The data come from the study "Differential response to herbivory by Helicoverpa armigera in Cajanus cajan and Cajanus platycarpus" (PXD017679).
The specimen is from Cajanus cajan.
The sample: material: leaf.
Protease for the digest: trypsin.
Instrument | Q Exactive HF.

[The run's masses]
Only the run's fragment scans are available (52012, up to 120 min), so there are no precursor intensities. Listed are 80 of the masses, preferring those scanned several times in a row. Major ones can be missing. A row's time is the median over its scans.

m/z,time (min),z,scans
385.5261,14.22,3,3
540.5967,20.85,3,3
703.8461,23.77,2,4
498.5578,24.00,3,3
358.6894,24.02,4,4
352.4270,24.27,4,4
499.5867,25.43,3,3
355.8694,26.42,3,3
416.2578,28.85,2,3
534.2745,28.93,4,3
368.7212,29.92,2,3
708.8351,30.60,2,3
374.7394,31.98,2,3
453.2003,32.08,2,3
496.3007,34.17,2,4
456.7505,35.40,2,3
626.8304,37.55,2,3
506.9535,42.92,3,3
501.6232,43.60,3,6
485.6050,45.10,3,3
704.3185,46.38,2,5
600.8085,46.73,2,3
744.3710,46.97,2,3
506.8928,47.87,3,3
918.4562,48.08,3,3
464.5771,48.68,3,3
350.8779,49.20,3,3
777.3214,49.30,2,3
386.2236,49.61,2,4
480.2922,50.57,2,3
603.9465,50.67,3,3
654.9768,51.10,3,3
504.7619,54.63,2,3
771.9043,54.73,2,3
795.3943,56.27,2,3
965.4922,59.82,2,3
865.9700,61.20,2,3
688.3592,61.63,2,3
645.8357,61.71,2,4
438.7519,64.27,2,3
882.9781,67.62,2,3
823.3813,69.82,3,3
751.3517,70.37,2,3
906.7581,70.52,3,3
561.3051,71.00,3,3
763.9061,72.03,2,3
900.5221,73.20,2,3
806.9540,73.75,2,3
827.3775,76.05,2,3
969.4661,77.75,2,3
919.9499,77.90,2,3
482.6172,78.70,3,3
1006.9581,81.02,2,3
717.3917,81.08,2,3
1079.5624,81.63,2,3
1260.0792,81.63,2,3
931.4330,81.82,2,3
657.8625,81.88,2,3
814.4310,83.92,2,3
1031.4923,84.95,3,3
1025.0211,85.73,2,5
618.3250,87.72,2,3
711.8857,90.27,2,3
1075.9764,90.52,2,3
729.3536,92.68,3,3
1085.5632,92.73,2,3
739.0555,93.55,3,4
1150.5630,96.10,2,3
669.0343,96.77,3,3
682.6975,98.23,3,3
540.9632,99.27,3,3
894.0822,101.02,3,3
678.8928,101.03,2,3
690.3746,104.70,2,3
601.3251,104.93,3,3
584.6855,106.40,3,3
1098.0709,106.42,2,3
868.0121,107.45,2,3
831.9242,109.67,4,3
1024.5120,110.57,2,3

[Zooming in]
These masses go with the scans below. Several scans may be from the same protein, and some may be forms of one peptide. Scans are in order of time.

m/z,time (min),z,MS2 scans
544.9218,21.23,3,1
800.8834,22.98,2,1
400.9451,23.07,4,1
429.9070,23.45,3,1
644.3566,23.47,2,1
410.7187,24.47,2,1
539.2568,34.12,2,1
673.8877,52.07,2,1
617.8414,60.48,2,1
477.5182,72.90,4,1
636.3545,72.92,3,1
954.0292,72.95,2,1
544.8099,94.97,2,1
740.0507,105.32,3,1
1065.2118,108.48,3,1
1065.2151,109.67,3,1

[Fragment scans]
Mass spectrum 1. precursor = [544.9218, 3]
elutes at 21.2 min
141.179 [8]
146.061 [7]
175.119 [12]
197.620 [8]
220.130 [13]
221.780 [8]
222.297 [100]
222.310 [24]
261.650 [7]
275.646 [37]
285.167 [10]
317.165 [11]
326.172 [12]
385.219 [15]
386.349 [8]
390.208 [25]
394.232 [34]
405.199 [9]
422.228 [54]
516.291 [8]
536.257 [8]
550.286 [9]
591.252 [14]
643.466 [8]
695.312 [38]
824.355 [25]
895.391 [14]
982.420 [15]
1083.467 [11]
Leading candidate: RAGHQTSAESW(diox)GTGR, probability 0.90
Assignments:
175.119	y1
275.646	b5 2+
285.167	b3
317.165	b6-H2O 2+
326.172	b6 2+
390.208	y4
394.232	a4
405.199	b8 2+
422.228	b4
550.286	b5
591.252	y5-NH3
695.312	y6
824.355	y7
895.391	y8
982.420	y9
1083.467	y10

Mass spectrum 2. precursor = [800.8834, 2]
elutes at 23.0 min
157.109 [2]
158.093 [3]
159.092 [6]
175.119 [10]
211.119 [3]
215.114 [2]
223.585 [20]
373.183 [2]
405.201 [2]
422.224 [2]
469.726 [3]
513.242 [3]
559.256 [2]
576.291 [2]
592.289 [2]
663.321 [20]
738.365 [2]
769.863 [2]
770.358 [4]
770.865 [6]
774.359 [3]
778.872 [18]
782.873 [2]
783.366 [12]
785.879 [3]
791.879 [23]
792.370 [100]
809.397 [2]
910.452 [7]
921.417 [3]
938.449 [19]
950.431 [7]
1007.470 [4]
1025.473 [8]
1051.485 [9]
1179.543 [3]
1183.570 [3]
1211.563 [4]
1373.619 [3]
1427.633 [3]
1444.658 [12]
Compared with scan 1, the neutral mass is about 31.99 Da lighter. Recurring here: scan 1's b4, b8 2+ and y1. Shifted by that mass: that scan's y6 to 663.321, y7 to 792.370, y9 to 950.431, y10 to 1051.485.
Leading candidate: RAGHQTSAESWGTGR, probability 0.99
Assignments:
157.109	y1-H2O
158.093	y1-NH3
159.092	immonium W
175.119	y1
211.119	b2-NH3
215.114	y2-NH3
373.183	y4-NH3
405.201	b8 2+
422.224	b4
469.726	b9 2+
513.242	b10 2+
559.256	y5-NH3
576.291	y5
663.321	y6
738.365	b7
774.359	y7-H2O
791.879	parent-H2O 2+
792.370	y7
809.397	b8
910.452	a9
921.417	b9-NH3
938.449	b9
950.431	y9
1007.470	b10-H2O
1025.473	b10
1051.485	y10
1179.543	y11
1211.563	b11
1373.619	y13
1427.633	y14-NH3
1444.658	y14

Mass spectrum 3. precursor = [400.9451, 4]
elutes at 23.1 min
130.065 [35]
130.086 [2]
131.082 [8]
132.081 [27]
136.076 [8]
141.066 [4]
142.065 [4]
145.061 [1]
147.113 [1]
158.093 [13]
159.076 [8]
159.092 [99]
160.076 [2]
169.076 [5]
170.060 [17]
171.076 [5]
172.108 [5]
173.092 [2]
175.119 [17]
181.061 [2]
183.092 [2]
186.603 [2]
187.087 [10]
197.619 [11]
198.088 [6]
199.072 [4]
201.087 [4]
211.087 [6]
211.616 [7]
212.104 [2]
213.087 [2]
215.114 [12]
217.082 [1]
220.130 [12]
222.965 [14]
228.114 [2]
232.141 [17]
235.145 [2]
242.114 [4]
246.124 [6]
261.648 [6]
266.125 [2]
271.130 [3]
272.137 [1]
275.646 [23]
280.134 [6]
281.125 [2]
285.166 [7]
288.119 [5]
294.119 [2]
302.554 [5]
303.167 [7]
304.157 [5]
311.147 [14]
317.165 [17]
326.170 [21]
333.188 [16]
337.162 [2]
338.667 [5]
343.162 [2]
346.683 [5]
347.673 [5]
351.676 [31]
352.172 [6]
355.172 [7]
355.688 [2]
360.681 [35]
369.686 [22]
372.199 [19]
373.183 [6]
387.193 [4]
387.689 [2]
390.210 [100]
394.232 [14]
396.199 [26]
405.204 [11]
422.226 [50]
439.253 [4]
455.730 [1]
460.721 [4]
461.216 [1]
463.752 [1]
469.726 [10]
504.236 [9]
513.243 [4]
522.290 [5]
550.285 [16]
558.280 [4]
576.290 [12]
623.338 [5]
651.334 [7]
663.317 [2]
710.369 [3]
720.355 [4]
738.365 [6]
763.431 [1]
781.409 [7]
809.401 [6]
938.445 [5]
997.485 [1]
Same neutral mass as scan 2, at another charge and at about the same time. Shared peaks include scan 2's b8, b8 2+, b9, b9 2+, b10 2+, y1, y5 and y6.
Leading candidate: RAGHQTSAESWGTGR, probability 0.99
Assignments:
131.082	int SA-CO
141.066	int SA-H2O
158.093	y1-NH3
159.076	int SA
159.092	immonium W
173.092	int AE-CO
175.119	y1
186.603	y4-H2O 2+
199.072	int ES-H2O
201.087	int AE
211.616	b4 2+
215.114	y2-NH3
217.082	int ES
232.141	y2
266.125	int HQ
275.646	b5 2+
280.134	y5-NH3 2+
285.166	b3
288.119	int SAE
317.165	b6-H2O 2+
326.170	b6 2+
333.188	y3
360.681	b7-H2O 2+
369.686	b7 2+
372.199	y4-H2O
373.183	y4-NH3
390.210	y4
394.232	a4
396.199	b8-H2O 2+
405.204	b8 2+
422.226	b4
460.721	b9-H2O 2+
461.216	b9-NH3 2+
469.726	b9 2+
504.236	b10-H2O 2+
513.243	b10 2+
522.290	a5
550.285	b5
558.280	y5-H2O
576.290	y5
623.338	a6
651.334	b6
663.317	y6
710.369	a7
720.355	b7-H2O
738.365	b7
781.409	a8
809.401	b8
938.445	b9

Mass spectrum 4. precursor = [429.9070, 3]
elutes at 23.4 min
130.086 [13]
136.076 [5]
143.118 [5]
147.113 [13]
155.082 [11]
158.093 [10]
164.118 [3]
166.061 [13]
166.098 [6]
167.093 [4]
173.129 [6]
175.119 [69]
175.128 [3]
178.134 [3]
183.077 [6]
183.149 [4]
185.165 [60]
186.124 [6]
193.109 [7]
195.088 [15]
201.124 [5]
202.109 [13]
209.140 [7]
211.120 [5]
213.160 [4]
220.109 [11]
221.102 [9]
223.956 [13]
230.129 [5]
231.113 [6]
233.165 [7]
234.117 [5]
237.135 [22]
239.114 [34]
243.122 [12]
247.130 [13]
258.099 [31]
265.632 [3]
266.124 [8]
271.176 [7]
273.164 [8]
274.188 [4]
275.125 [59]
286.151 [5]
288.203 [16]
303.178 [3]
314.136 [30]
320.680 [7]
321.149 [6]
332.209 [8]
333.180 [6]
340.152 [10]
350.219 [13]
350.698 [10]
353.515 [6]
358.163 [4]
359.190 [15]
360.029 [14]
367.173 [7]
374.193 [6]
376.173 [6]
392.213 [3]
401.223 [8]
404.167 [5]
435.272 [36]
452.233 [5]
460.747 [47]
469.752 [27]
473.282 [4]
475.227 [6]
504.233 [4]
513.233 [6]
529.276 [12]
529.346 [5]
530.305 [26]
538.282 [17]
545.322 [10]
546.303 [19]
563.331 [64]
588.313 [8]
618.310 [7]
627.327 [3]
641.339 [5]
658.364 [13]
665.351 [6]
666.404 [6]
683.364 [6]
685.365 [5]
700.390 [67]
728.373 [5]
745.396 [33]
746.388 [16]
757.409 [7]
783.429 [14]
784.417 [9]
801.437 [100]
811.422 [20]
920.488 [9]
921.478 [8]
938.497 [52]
Leading candidate: LVHHTHQFLR, probability 0.99
Assignments:
158.093	y1-NH3
175.119	y1
185.165	a2
209.140	int VH-CO
211.120	int HT-CO
213.160	b2
221.102	int HT-H2O
237.135	int VH
239.114	int HT
247.130	int HH-CO
266.124	int HQ
271.176	y2-NH3
275.125	int HH
288.203	y2
332.209	b3-H2O
350.219	b3
350.698	y5 2+
358.163	int HHT-H2O
359.190	y8 3+
367.173	int THQ
374.193	int VHH
376.173	int HHT
392.213	y6-H2O 2+
401.223	y6 2+
435.272	y3
460.747	y7-H2O 2+
469.752	y7 2+
504.233	int HTHQ
513.233	int HHTH
529.276	y8-H2O 2+
538.282	y8 2+
545.322	y4-H2O
546.303	y4-NH3
563.331	y4
683.364	y5-NH3
700.390	y5
783.429	y6-H2O
784.417	y6-NH3
801.437	y6
920.488	y7-H2O
921.478	y7-NH3
938.497	y7

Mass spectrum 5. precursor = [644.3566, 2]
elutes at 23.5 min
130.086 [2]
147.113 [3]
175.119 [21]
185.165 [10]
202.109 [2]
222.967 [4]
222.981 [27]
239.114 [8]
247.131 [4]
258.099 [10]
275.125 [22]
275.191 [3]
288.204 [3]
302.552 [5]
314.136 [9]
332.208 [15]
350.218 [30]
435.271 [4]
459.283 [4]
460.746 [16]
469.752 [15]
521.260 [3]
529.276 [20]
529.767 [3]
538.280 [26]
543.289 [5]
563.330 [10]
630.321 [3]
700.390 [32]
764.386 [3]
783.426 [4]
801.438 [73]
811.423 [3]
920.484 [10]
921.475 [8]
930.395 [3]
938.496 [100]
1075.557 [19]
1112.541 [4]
Same neutral mass as scan 4, in a different charge state and at about the same time. Shared peaks include that scan's y2, y3, y4, y5, y6, y7, y7 2+ and y8 2+.
Leading candidate: LVHHTHQFLR, probability 0.99
Assignments:
175.119	y1
185.165	a2
239.114	int HT
247.131	int HH-CO
275.125	int HH
288.204	y2
332.208	b3-H2O
350.218	b3
435.271	y3
460.746	y7-H2O 2+
469.752	y7 2+
529.276	y8-H2O 2+
529.767	y8-NH3 2+
538.280	y8 2+
563.330	y4
700.390	y5
783.426	y6-H2O
801.438	y6
920.484	y7-H2O
921.475	y7-NH3
938.496	y7
1075.557	y8

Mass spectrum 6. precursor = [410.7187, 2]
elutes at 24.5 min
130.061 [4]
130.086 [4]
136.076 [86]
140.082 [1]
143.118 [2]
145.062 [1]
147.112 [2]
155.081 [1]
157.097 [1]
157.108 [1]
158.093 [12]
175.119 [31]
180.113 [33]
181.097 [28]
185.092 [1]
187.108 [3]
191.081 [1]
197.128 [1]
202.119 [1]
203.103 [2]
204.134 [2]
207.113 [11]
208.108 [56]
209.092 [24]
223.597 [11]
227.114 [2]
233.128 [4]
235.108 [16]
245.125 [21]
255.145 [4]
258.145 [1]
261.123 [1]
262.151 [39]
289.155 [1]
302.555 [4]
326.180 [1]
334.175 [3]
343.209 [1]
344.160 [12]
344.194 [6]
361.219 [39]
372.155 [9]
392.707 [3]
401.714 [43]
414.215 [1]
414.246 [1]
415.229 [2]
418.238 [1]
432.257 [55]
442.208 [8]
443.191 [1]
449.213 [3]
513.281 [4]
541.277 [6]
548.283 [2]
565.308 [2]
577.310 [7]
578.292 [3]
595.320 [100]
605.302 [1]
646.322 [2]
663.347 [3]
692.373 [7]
Leading candidate: QPYAVSR, probability 0.99
Assignments:
136.076	immonium Y
157.108	y1-H2O
158.093	y1-NH3
175.119	y1
187.108	int VS
207.113	int YA-CO
208.108	b2-H2O
209.092	b2-NH3
233.128	int PY-CO
235.108	int YA
245.125	y2-NH3
258.145	int AVS
261.123	int PY
262.151	y2
289.155	y5-H2O 2+
334.175	int YAV
343.209	y3-H2O
344.194	y3-NH3
361.219	y3
372.155	b3-NH3
401.714	parent-H2O 2+
414.246	y4-H2O
415.229	y4-NH3
432.257	y4
442.208	b4-H2O
443.191	b4-NH3
541.277	b5-H2O
577.310	y5-H2O
578.292	y5-NH3
595.320	y5
646.322	b6
692.373	y6

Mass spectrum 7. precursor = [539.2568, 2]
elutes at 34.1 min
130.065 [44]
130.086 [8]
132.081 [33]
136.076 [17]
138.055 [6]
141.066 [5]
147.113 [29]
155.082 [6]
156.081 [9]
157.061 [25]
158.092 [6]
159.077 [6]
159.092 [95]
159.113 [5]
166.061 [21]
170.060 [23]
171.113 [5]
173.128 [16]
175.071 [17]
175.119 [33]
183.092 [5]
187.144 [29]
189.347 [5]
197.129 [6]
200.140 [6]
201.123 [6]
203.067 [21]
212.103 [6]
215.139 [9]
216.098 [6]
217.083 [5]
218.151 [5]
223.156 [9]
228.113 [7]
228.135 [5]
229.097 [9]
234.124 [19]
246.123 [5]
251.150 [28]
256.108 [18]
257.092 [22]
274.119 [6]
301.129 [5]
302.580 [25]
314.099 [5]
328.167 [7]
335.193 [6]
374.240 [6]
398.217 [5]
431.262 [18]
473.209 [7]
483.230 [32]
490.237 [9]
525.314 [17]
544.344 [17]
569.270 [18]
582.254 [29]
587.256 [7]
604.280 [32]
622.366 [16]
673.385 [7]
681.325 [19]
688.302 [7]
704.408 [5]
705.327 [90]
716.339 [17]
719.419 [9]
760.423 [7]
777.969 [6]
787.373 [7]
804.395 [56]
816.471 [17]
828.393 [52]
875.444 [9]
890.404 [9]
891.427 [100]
Leading candidate: SDDSELGGVAK, probability 0.90
Assignments:
130.086	y1-NH3
147.113	y1
175.071	a2
200.140	y2-H2O
201.123	y2-NH3
203.067	b2
218.151	y2
374.240	y4
431.262	y5
544.344	y6
673.385	y7
760.423	y8
875.444	y9
Probable second peptide in the scan: WSVTNNSNR (2+), giving y1 175.119, b2 274.119, y4 490.237, y5 604.280, y6 705.327, y7 804.395, y8 891.427

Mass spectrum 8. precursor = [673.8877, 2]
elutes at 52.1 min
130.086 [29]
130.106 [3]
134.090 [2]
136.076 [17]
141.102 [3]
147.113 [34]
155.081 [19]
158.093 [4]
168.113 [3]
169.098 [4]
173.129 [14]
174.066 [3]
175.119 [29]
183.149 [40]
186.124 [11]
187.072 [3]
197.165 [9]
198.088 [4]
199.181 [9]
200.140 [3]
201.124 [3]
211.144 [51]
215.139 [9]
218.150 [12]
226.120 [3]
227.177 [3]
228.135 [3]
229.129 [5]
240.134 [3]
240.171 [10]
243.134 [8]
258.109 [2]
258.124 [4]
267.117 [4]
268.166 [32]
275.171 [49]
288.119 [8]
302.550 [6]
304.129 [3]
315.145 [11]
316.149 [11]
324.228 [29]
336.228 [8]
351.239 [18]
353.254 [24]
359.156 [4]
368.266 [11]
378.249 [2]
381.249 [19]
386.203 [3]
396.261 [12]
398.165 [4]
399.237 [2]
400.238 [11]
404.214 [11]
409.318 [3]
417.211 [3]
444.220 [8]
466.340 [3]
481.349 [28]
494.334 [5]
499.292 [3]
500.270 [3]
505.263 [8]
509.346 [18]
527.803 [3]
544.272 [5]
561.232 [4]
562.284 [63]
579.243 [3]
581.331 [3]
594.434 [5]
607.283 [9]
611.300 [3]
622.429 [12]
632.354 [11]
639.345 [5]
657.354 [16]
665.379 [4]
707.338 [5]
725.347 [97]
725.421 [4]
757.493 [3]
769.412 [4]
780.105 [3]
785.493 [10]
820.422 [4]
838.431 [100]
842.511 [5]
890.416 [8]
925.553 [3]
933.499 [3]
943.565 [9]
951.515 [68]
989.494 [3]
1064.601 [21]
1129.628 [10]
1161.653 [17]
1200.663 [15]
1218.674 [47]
Leading candidate: KGPLIIYGTEGAK, probability 0.99
Assignments:
130.086	y1-NH3
136.076	immonium Y
147.113	y1
155.081	int GP
168.113	b2-H2O
169.098	b2-NH3
183.149	int PL-CO
186.124	b2
187.072	int EG
199.181	int LI-CO
200.140	y2-H2O
201.124	y2-NH3
211.144	int PL
218.150	y2
227.177	int LI
258.109	int EGA
268.166	int GPL
275.171	y3
288.119	int GTE
324.228	int PLI
368.266	a4
378.249	b4-H2O
381.249	int GPLI
386.203	y4-H2O
396.261	b4
404.214	y4
481.349	a5
505.263	y5
509.346	b5
527.803	b10-H2O 2+
544.272	y6-H2O
562.284	y6
581.331	y11 2+
594.434	a6
622.429	b6
665.379	parent-NH3 2+
707.338	y7-H2O
725.347	y7
757.493	a7
785.493	b7
820.422	y8-H2O
838.431	y8
842.511	b8
925.553	b9-H2O
933.499	y9-H2O
943.565	b9
951.515	y9
1064.601	y10
1129.628	b11
1161.653	y11
1200.663	b12
1218.674	y12
Probable second peptide in the scan: DKDGYHWLTGR (2+), giving y1 175.119, b3 359.156, b5 579.243, y5 632.354, y6 769.412, y8 989.494

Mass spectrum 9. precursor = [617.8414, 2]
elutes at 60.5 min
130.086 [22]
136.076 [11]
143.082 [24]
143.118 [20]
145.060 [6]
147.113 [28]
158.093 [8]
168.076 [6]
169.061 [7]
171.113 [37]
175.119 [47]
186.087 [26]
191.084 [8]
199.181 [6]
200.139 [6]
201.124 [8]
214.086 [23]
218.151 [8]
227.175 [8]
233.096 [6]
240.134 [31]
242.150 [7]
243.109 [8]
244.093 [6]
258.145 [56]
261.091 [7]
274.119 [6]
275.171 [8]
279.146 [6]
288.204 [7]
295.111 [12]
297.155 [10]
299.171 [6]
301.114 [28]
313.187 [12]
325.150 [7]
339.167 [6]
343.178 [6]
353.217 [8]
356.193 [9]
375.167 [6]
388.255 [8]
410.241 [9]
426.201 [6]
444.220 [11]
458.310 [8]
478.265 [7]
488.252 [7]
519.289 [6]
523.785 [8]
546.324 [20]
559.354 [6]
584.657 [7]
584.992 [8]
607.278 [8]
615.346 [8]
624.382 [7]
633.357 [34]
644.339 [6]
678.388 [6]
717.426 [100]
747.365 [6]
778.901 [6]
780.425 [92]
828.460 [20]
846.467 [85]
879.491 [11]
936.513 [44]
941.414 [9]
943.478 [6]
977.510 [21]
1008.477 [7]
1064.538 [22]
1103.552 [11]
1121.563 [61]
Leading candidate: LGQGVFSGTLQK, probability 0.99
Assignments:
130.086	y1-NH3
143.118	a2
147.113	y1
171.113	b2
243.109	int GQG
258.145	y2-NH3
275.171	y2
299.171	b3
339.167	b4-NH3
356.193	b4
388.255	y3
523.785	y10-H2O 2+
546.324	y5
615.346	y6-H2O
633.357	y6
780.425	y7
879.491	y8
936.513	y9
Probable second peptide in the scan: LGSMETGTGLIR (2+), giving y1 175.119, y2 288.204, y4 458.310, y5 559.354, y7 717.426, y8 846.467, y9 977.510, y10 1064.538, y11 1121.563

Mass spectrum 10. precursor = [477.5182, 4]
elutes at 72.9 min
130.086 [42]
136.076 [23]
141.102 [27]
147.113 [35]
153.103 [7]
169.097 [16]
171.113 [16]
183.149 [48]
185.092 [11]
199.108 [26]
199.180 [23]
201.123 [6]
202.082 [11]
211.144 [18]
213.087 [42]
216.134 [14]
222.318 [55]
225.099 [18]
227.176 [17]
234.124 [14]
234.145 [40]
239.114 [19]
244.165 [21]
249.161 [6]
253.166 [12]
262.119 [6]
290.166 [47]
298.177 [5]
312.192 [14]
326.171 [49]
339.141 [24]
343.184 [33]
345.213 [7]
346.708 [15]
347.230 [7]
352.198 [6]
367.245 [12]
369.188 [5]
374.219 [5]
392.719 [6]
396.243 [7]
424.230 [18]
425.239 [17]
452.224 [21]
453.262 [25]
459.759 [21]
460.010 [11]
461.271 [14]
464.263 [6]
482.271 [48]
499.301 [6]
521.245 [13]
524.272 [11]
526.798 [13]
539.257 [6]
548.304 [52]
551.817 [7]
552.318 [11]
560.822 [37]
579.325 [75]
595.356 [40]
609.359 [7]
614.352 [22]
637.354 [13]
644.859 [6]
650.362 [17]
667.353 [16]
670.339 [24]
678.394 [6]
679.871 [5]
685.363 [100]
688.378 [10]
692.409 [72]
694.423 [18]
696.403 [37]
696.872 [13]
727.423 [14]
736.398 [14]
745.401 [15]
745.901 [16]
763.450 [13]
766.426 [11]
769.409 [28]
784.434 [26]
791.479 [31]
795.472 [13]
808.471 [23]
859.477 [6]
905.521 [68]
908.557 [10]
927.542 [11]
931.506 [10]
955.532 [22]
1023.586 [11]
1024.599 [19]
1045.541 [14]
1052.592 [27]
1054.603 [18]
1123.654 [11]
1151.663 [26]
Leading candidate: APIRPDIVNFVHSNISK, probability 0.99
Assignments:
130.086	y1-NH3
141.102	a2
147.113	y1
169.097	b2
216.134	y2-H2O
234.145	y2
326.171	int PDI
339.141	int HSN
343.184	y6 2+
347.230	y3
367.245	int PIR
369.188	int RPD
392.719	y7 2+
425.239	int PDIV
452.224	int HSNI
459.759	y16 4+
460.010	y16 4+ 13C
461.271	y4
482.271	int IRPD
548.304	y5
579.325	int PIRPD
650.362	b6
667.353	y6-H2O
685.363	y6
692.409	int PIRPDI
763.450	b7
766.426	y7-H2O
784.434	y7
931.506	y8
1045.541	y9

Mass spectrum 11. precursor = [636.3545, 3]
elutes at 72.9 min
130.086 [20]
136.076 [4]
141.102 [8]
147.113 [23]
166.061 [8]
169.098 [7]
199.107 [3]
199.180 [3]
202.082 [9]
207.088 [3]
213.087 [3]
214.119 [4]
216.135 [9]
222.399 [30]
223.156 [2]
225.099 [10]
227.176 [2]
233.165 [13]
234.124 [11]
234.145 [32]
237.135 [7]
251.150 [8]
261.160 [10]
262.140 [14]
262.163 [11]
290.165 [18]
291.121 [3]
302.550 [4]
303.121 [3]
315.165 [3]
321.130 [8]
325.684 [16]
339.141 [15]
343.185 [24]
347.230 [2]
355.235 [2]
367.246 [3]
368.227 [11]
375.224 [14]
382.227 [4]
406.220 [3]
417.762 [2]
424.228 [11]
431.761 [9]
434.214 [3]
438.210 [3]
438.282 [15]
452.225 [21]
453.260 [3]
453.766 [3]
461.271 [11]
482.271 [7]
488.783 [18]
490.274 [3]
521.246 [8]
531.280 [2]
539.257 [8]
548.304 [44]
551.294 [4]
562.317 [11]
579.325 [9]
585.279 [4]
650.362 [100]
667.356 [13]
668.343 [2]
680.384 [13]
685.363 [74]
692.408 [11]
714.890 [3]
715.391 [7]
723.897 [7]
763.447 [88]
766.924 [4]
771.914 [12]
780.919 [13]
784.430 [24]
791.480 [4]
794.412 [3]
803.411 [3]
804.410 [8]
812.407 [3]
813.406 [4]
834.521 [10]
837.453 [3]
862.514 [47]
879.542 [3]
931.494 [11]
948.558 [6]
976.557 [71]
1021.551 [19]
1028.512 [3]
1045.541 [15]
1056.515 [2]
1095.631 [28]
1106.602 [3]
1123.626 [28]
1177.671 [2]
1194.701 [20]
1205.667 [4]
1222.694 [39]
The same neutral mass as scan 10, in a different charge state and at about the same time. Shared peaks include scan 10's y3, y4, y5, y6, y6 2+, y7, y8 and y9.
Leading candidate: APIRPDIVNFVHSNISK, probability 0.99
Assignments:
130.086	y1-NH3
141.102	a2
147.113	y1
169.098	b2
202.082	int SN
207.088	int HS-H2O
213.087	int PD
214.119	int VN
216.135	y2-H2O
225.099	int HS
234.145	y2
237.135	int VH
315.165	int SNI
321.130	int HSN-H2O
325.684	b6 2+
339.141	int HSN
343.185	y6 2+
347.230	y3
367.246	int PIR
382.227	b7 2+
431.761	b8 2+
438.210	int VHSN
438.282	b4
452.225	int HSNI
461.271	y4
482.271	int IRPD
488.783	b9 2+
531.280	y5-NH3
548.304	y5
562.317	b10 2+
579.325	int PIRPD
650.362	b6
667.356	y6-H2O
668.343	y6-NH3
680.384	b12 2+
685.363	y6
692.408	int PIRPDI
714.890	b13-H2O 2+
723.897	b13 2+
763.447	b7
771.914	b14-H2O 2+
780.919	b14 2+
784.430	y7
834.521	a8
837.453	b15 2+
862.514	b8
931.494	y8
948.558	a9
976.557	b9
1028.512	y9-NH3
1045.541	y9
1095.631	a10
1106.602	b10-NH3
1123.626	b10
1194.701	a11
1205.667	b11-NH3
1222.694	b11

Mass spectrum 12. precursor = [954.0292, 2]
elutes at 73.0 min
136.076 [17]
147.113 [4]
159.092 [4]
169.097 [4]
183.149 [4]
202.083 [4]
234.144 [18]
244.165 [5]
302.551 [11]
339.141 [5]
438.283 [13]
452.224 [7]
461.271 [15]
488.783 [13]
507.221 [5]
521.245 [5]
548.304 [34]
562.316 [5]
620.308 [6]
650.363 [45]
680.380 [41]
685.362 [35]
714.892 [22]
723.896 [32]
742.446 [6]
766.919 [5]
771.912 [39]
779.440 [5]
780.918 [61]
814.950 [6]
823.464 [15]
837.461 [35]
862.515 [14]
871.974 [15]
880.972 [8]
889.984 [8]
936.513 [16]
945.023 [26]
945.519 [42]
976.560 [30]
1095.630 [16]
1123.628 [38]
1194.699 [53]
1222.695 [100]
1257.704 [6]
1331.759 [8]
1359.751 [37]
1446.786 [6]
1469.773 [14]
Same neutral mass as scan 10, at another charge and at about the same time. Shared peaks include scan 10's b2, b6, y1, y2, y4, y5 and y6.
Leading candidate: APIRPDIVNFVHSNISK, probability 0.98
Assignments:
147.113	y1
169.097	b2
202.083	int SN
234.144	y2
339.141	int HSN
438.283	b4
452.224	int HSNI
461.271	y4
488.783	b9 2+
548.304	y5
562.316	b10 2+
650.363	b6
680.380	b12 2+
685.362	y6
714.892	b13-H2O 2+
723.896	b13 2+
771.912	b14-H2O 2+
780.918	b14 2+
837.461	b15 2+
862.515	b8
871.974	b16-H2O 2+
880.972	b16 2+
945.023	parent-H2O 2+
945.519	parent-NH3 2+
976.560	b9
1095.630	a10
1123.628	b10
1194.699	a11
1222.695	b11
1257.704	y11
1331.759	a12
1359.751	b12
1446.786	b13
1469.773	y13

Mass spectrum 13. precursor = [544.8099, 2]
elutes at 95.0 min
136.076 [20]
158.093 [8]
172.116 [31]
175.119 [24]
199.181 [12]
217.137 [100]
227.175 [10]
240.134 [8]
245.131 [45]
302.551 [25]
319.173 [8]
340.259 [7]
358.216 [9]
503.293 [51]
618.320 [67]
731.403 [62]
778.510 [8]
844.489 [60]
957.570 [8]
Leading candidate: MLLLDALSGR, probability 0.99
Assignments:
158.093	y1-NH3
175.119	y1
199.181	int LL-CO
217.137	a2
227.175	int LL
245.131	b2
319.173	y3
340.259	int LLL
358.216	b3
503.293	y5
618.320	y6
731.403	y7
844.489	y8
957.570	y9

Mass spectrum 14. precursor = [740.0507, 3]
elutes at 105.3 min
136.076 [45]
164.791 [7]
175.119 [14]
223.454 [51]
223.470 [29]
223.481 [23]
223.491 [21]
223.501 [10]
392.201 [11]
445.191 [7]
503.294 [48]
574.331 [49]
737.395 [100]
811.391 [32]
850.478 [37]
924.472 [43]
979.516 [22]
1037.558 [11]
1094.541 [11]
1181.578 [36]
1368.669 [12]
Leading candidate: IPFAHGMGLISDELYASLQR, probability 0.99
Assignments:
136.076	immonium Y
175.119	y1
445.191	int ISDE
503.294	y4
574.331	y5
737.395	y6
811.391	b8
850.478	y7
924.472	b9
979.516	y8
1037.558	b10
1094.541	y9
1181.578	y10
1368.669	b13

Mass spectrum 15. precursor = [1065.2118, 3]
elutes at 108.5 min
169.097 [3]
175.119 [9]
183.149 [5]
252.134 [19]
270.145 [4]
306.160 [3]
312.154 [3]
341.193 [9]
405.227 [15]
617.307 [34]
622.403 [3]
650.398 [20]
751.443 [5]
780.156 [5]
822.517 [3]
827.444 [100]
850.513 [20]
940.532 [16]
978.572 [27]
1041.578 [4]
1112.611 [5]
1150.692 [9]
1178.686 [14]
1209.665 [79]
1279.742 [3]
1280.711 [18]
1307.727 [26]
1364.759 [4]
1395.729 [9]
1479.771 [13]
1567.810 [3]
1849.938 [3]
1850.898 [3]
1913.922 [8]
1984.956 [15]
Leading candidate: (ac)-AARPLVTVQSLEGDM(ox)ATDAPATLPIPDVMR, probability 0.99
Assignments:
169.097	int AP
175.119	y1
252.134	int PAT-H2O
270.145	int PAT
306.160	y2
312.154	int PDV
341.193	b3
405.227	y3
617.307	y5
622.403	a6
650.398	b6
751.443	b7
822.517	a8
827.444	y7
850.513	b8
940.532	y8
978.572	b9
1041.578	y9
1112.611	y10
1150.692	a11
1178.686	b11
1209.665	y11
1279.742	a12
1280.711	y12
1307.727	b12
1364.759	b13
1395.729	y13
1479.771	b14
1567.810	y15
1849.938	b18-CH4SO
1913.922	b18
1984.956	b19

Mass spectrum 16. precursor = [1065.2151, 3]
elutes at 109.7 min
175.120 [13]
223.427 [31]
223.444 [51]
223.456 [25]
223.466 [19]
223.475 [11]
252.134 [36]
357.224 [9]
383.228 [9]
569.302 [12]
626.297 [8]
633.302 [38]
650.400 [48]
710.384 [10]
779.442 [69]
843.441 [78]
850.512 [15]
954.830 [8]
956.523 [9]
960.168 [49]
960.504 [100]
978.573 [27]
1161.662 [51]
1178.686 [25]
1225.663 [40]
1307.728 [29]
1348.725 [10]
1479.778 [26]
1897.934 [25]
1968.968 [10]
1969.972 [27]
Same precursor as scan 15. A modification may sit on another residue here, which would move the fragments between the two sites. The peaks in common include scan 15's b6, b8, b9, b11, b12, b14 and y1.
Leading candidate: (ac)-AARPLVTVQSLEGDMATDAPATLPIPDVM(ox)R, probability 0.90
Assignments:
175.120	y1
357.224	y3-CH4SO
383.228	int PATL
569.302	y5-CH4SO
633.302	y5
650.400	b6
779.442	y7-CH4SO
843.441	y7
850.512	b8
956.523	y8
978.573	b9
1161.662	b11-NH3
1178.686	b11
1225.663	y11
1307.728	b12
1479.778	b14
1897.934	b18
1968.968	b19

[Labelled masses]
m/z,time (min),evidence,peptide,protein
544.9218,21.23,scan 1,RAGHQTSAESW(diox)GTGR,60S ribosomal protein L4-1 (A0A151SQG5)
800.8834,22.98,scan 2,RAGHQTSAESWGTGR,60S ribosomal protein L4-1 (A0A151SQG5)
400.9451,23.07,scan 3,RAGHQTSAESWGTGR,60S ribosomal protein L4-1 (A0A151SQG5)
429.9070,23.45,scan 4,LVHHTHQFLR,Serine carboxypeptidase-like 19 (A0A151UDQ3)
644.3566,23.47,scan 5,LVHHTHQFLR,Serine carboxypeptidase-like 19 (A0A151UDQ3)
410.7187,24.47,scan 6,QPYAVSR,60S ribosomal protein L4-1 (A0A151SQG5)
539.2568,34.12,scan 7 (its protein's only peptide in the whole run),SDDSELGGVAK,UPF0172 protein At5g55940 family (A0A151U2F8) (rests on one peptide)
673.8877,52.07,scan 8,KGPLIIYGTEGAK,60S ribosomal protein L4-1 (A0A151SQG5)
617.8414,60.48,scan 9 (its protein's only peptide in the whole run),LGQGVFSGTLQK,Protein VACUOLELESS1 (A0A151SC00) (rests on one peptide)
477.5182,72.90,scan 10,APIRPDIVNFVHSNISK,60S ribosomal protein L4-1 (A0A151SQG5)
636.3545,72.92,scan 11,APIRPDIVNFVHSNISK,60S ribosomal protein L4-1 (A0A151SQG5)
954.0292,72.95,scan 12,APIRPDIVNFVHSNISK,60S ribosomal protein L4-1 (A0A151SQG5)
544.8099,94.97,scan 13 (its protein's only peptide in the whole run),MLLLDALSGR,MOCS3 (rests on one peptide)
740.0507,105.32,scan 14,IPFAHGMGLISDELYASLQR,Serine carboxypeptidase-like 19 (A0A151UDQ3)
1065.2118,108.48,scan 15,(ac)-AARPLVTVQSLEGDM(ox)ATDAPATLPIPDVMR,60S ribosomal protein L4-1 (A0A151SQG5)
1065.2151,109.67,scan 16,(ac)-AARPLVTVQSLEGDMATDAPATLPIPDVM(ox)R,60S ribosomal protein L4-1 (A0A151SQG5)

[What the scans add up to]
- Scans 1, 2, 3, 6, 8, 10, 11, 12, 15 and 16: 5 peptides of 60S ribosomal protein L4-1 (KK1_003324, A0A151SQG5). These scans cover residues 2-48, 52-73 and 148-160 of its 343 residues.
- Scans 4, 5 and 14: 2 peptides of Serine carboxypeptidase-like 19 (KK1_047619, A0A151UDQ3). These scans cover residues 152-161 and 227-246 of its 439 residues.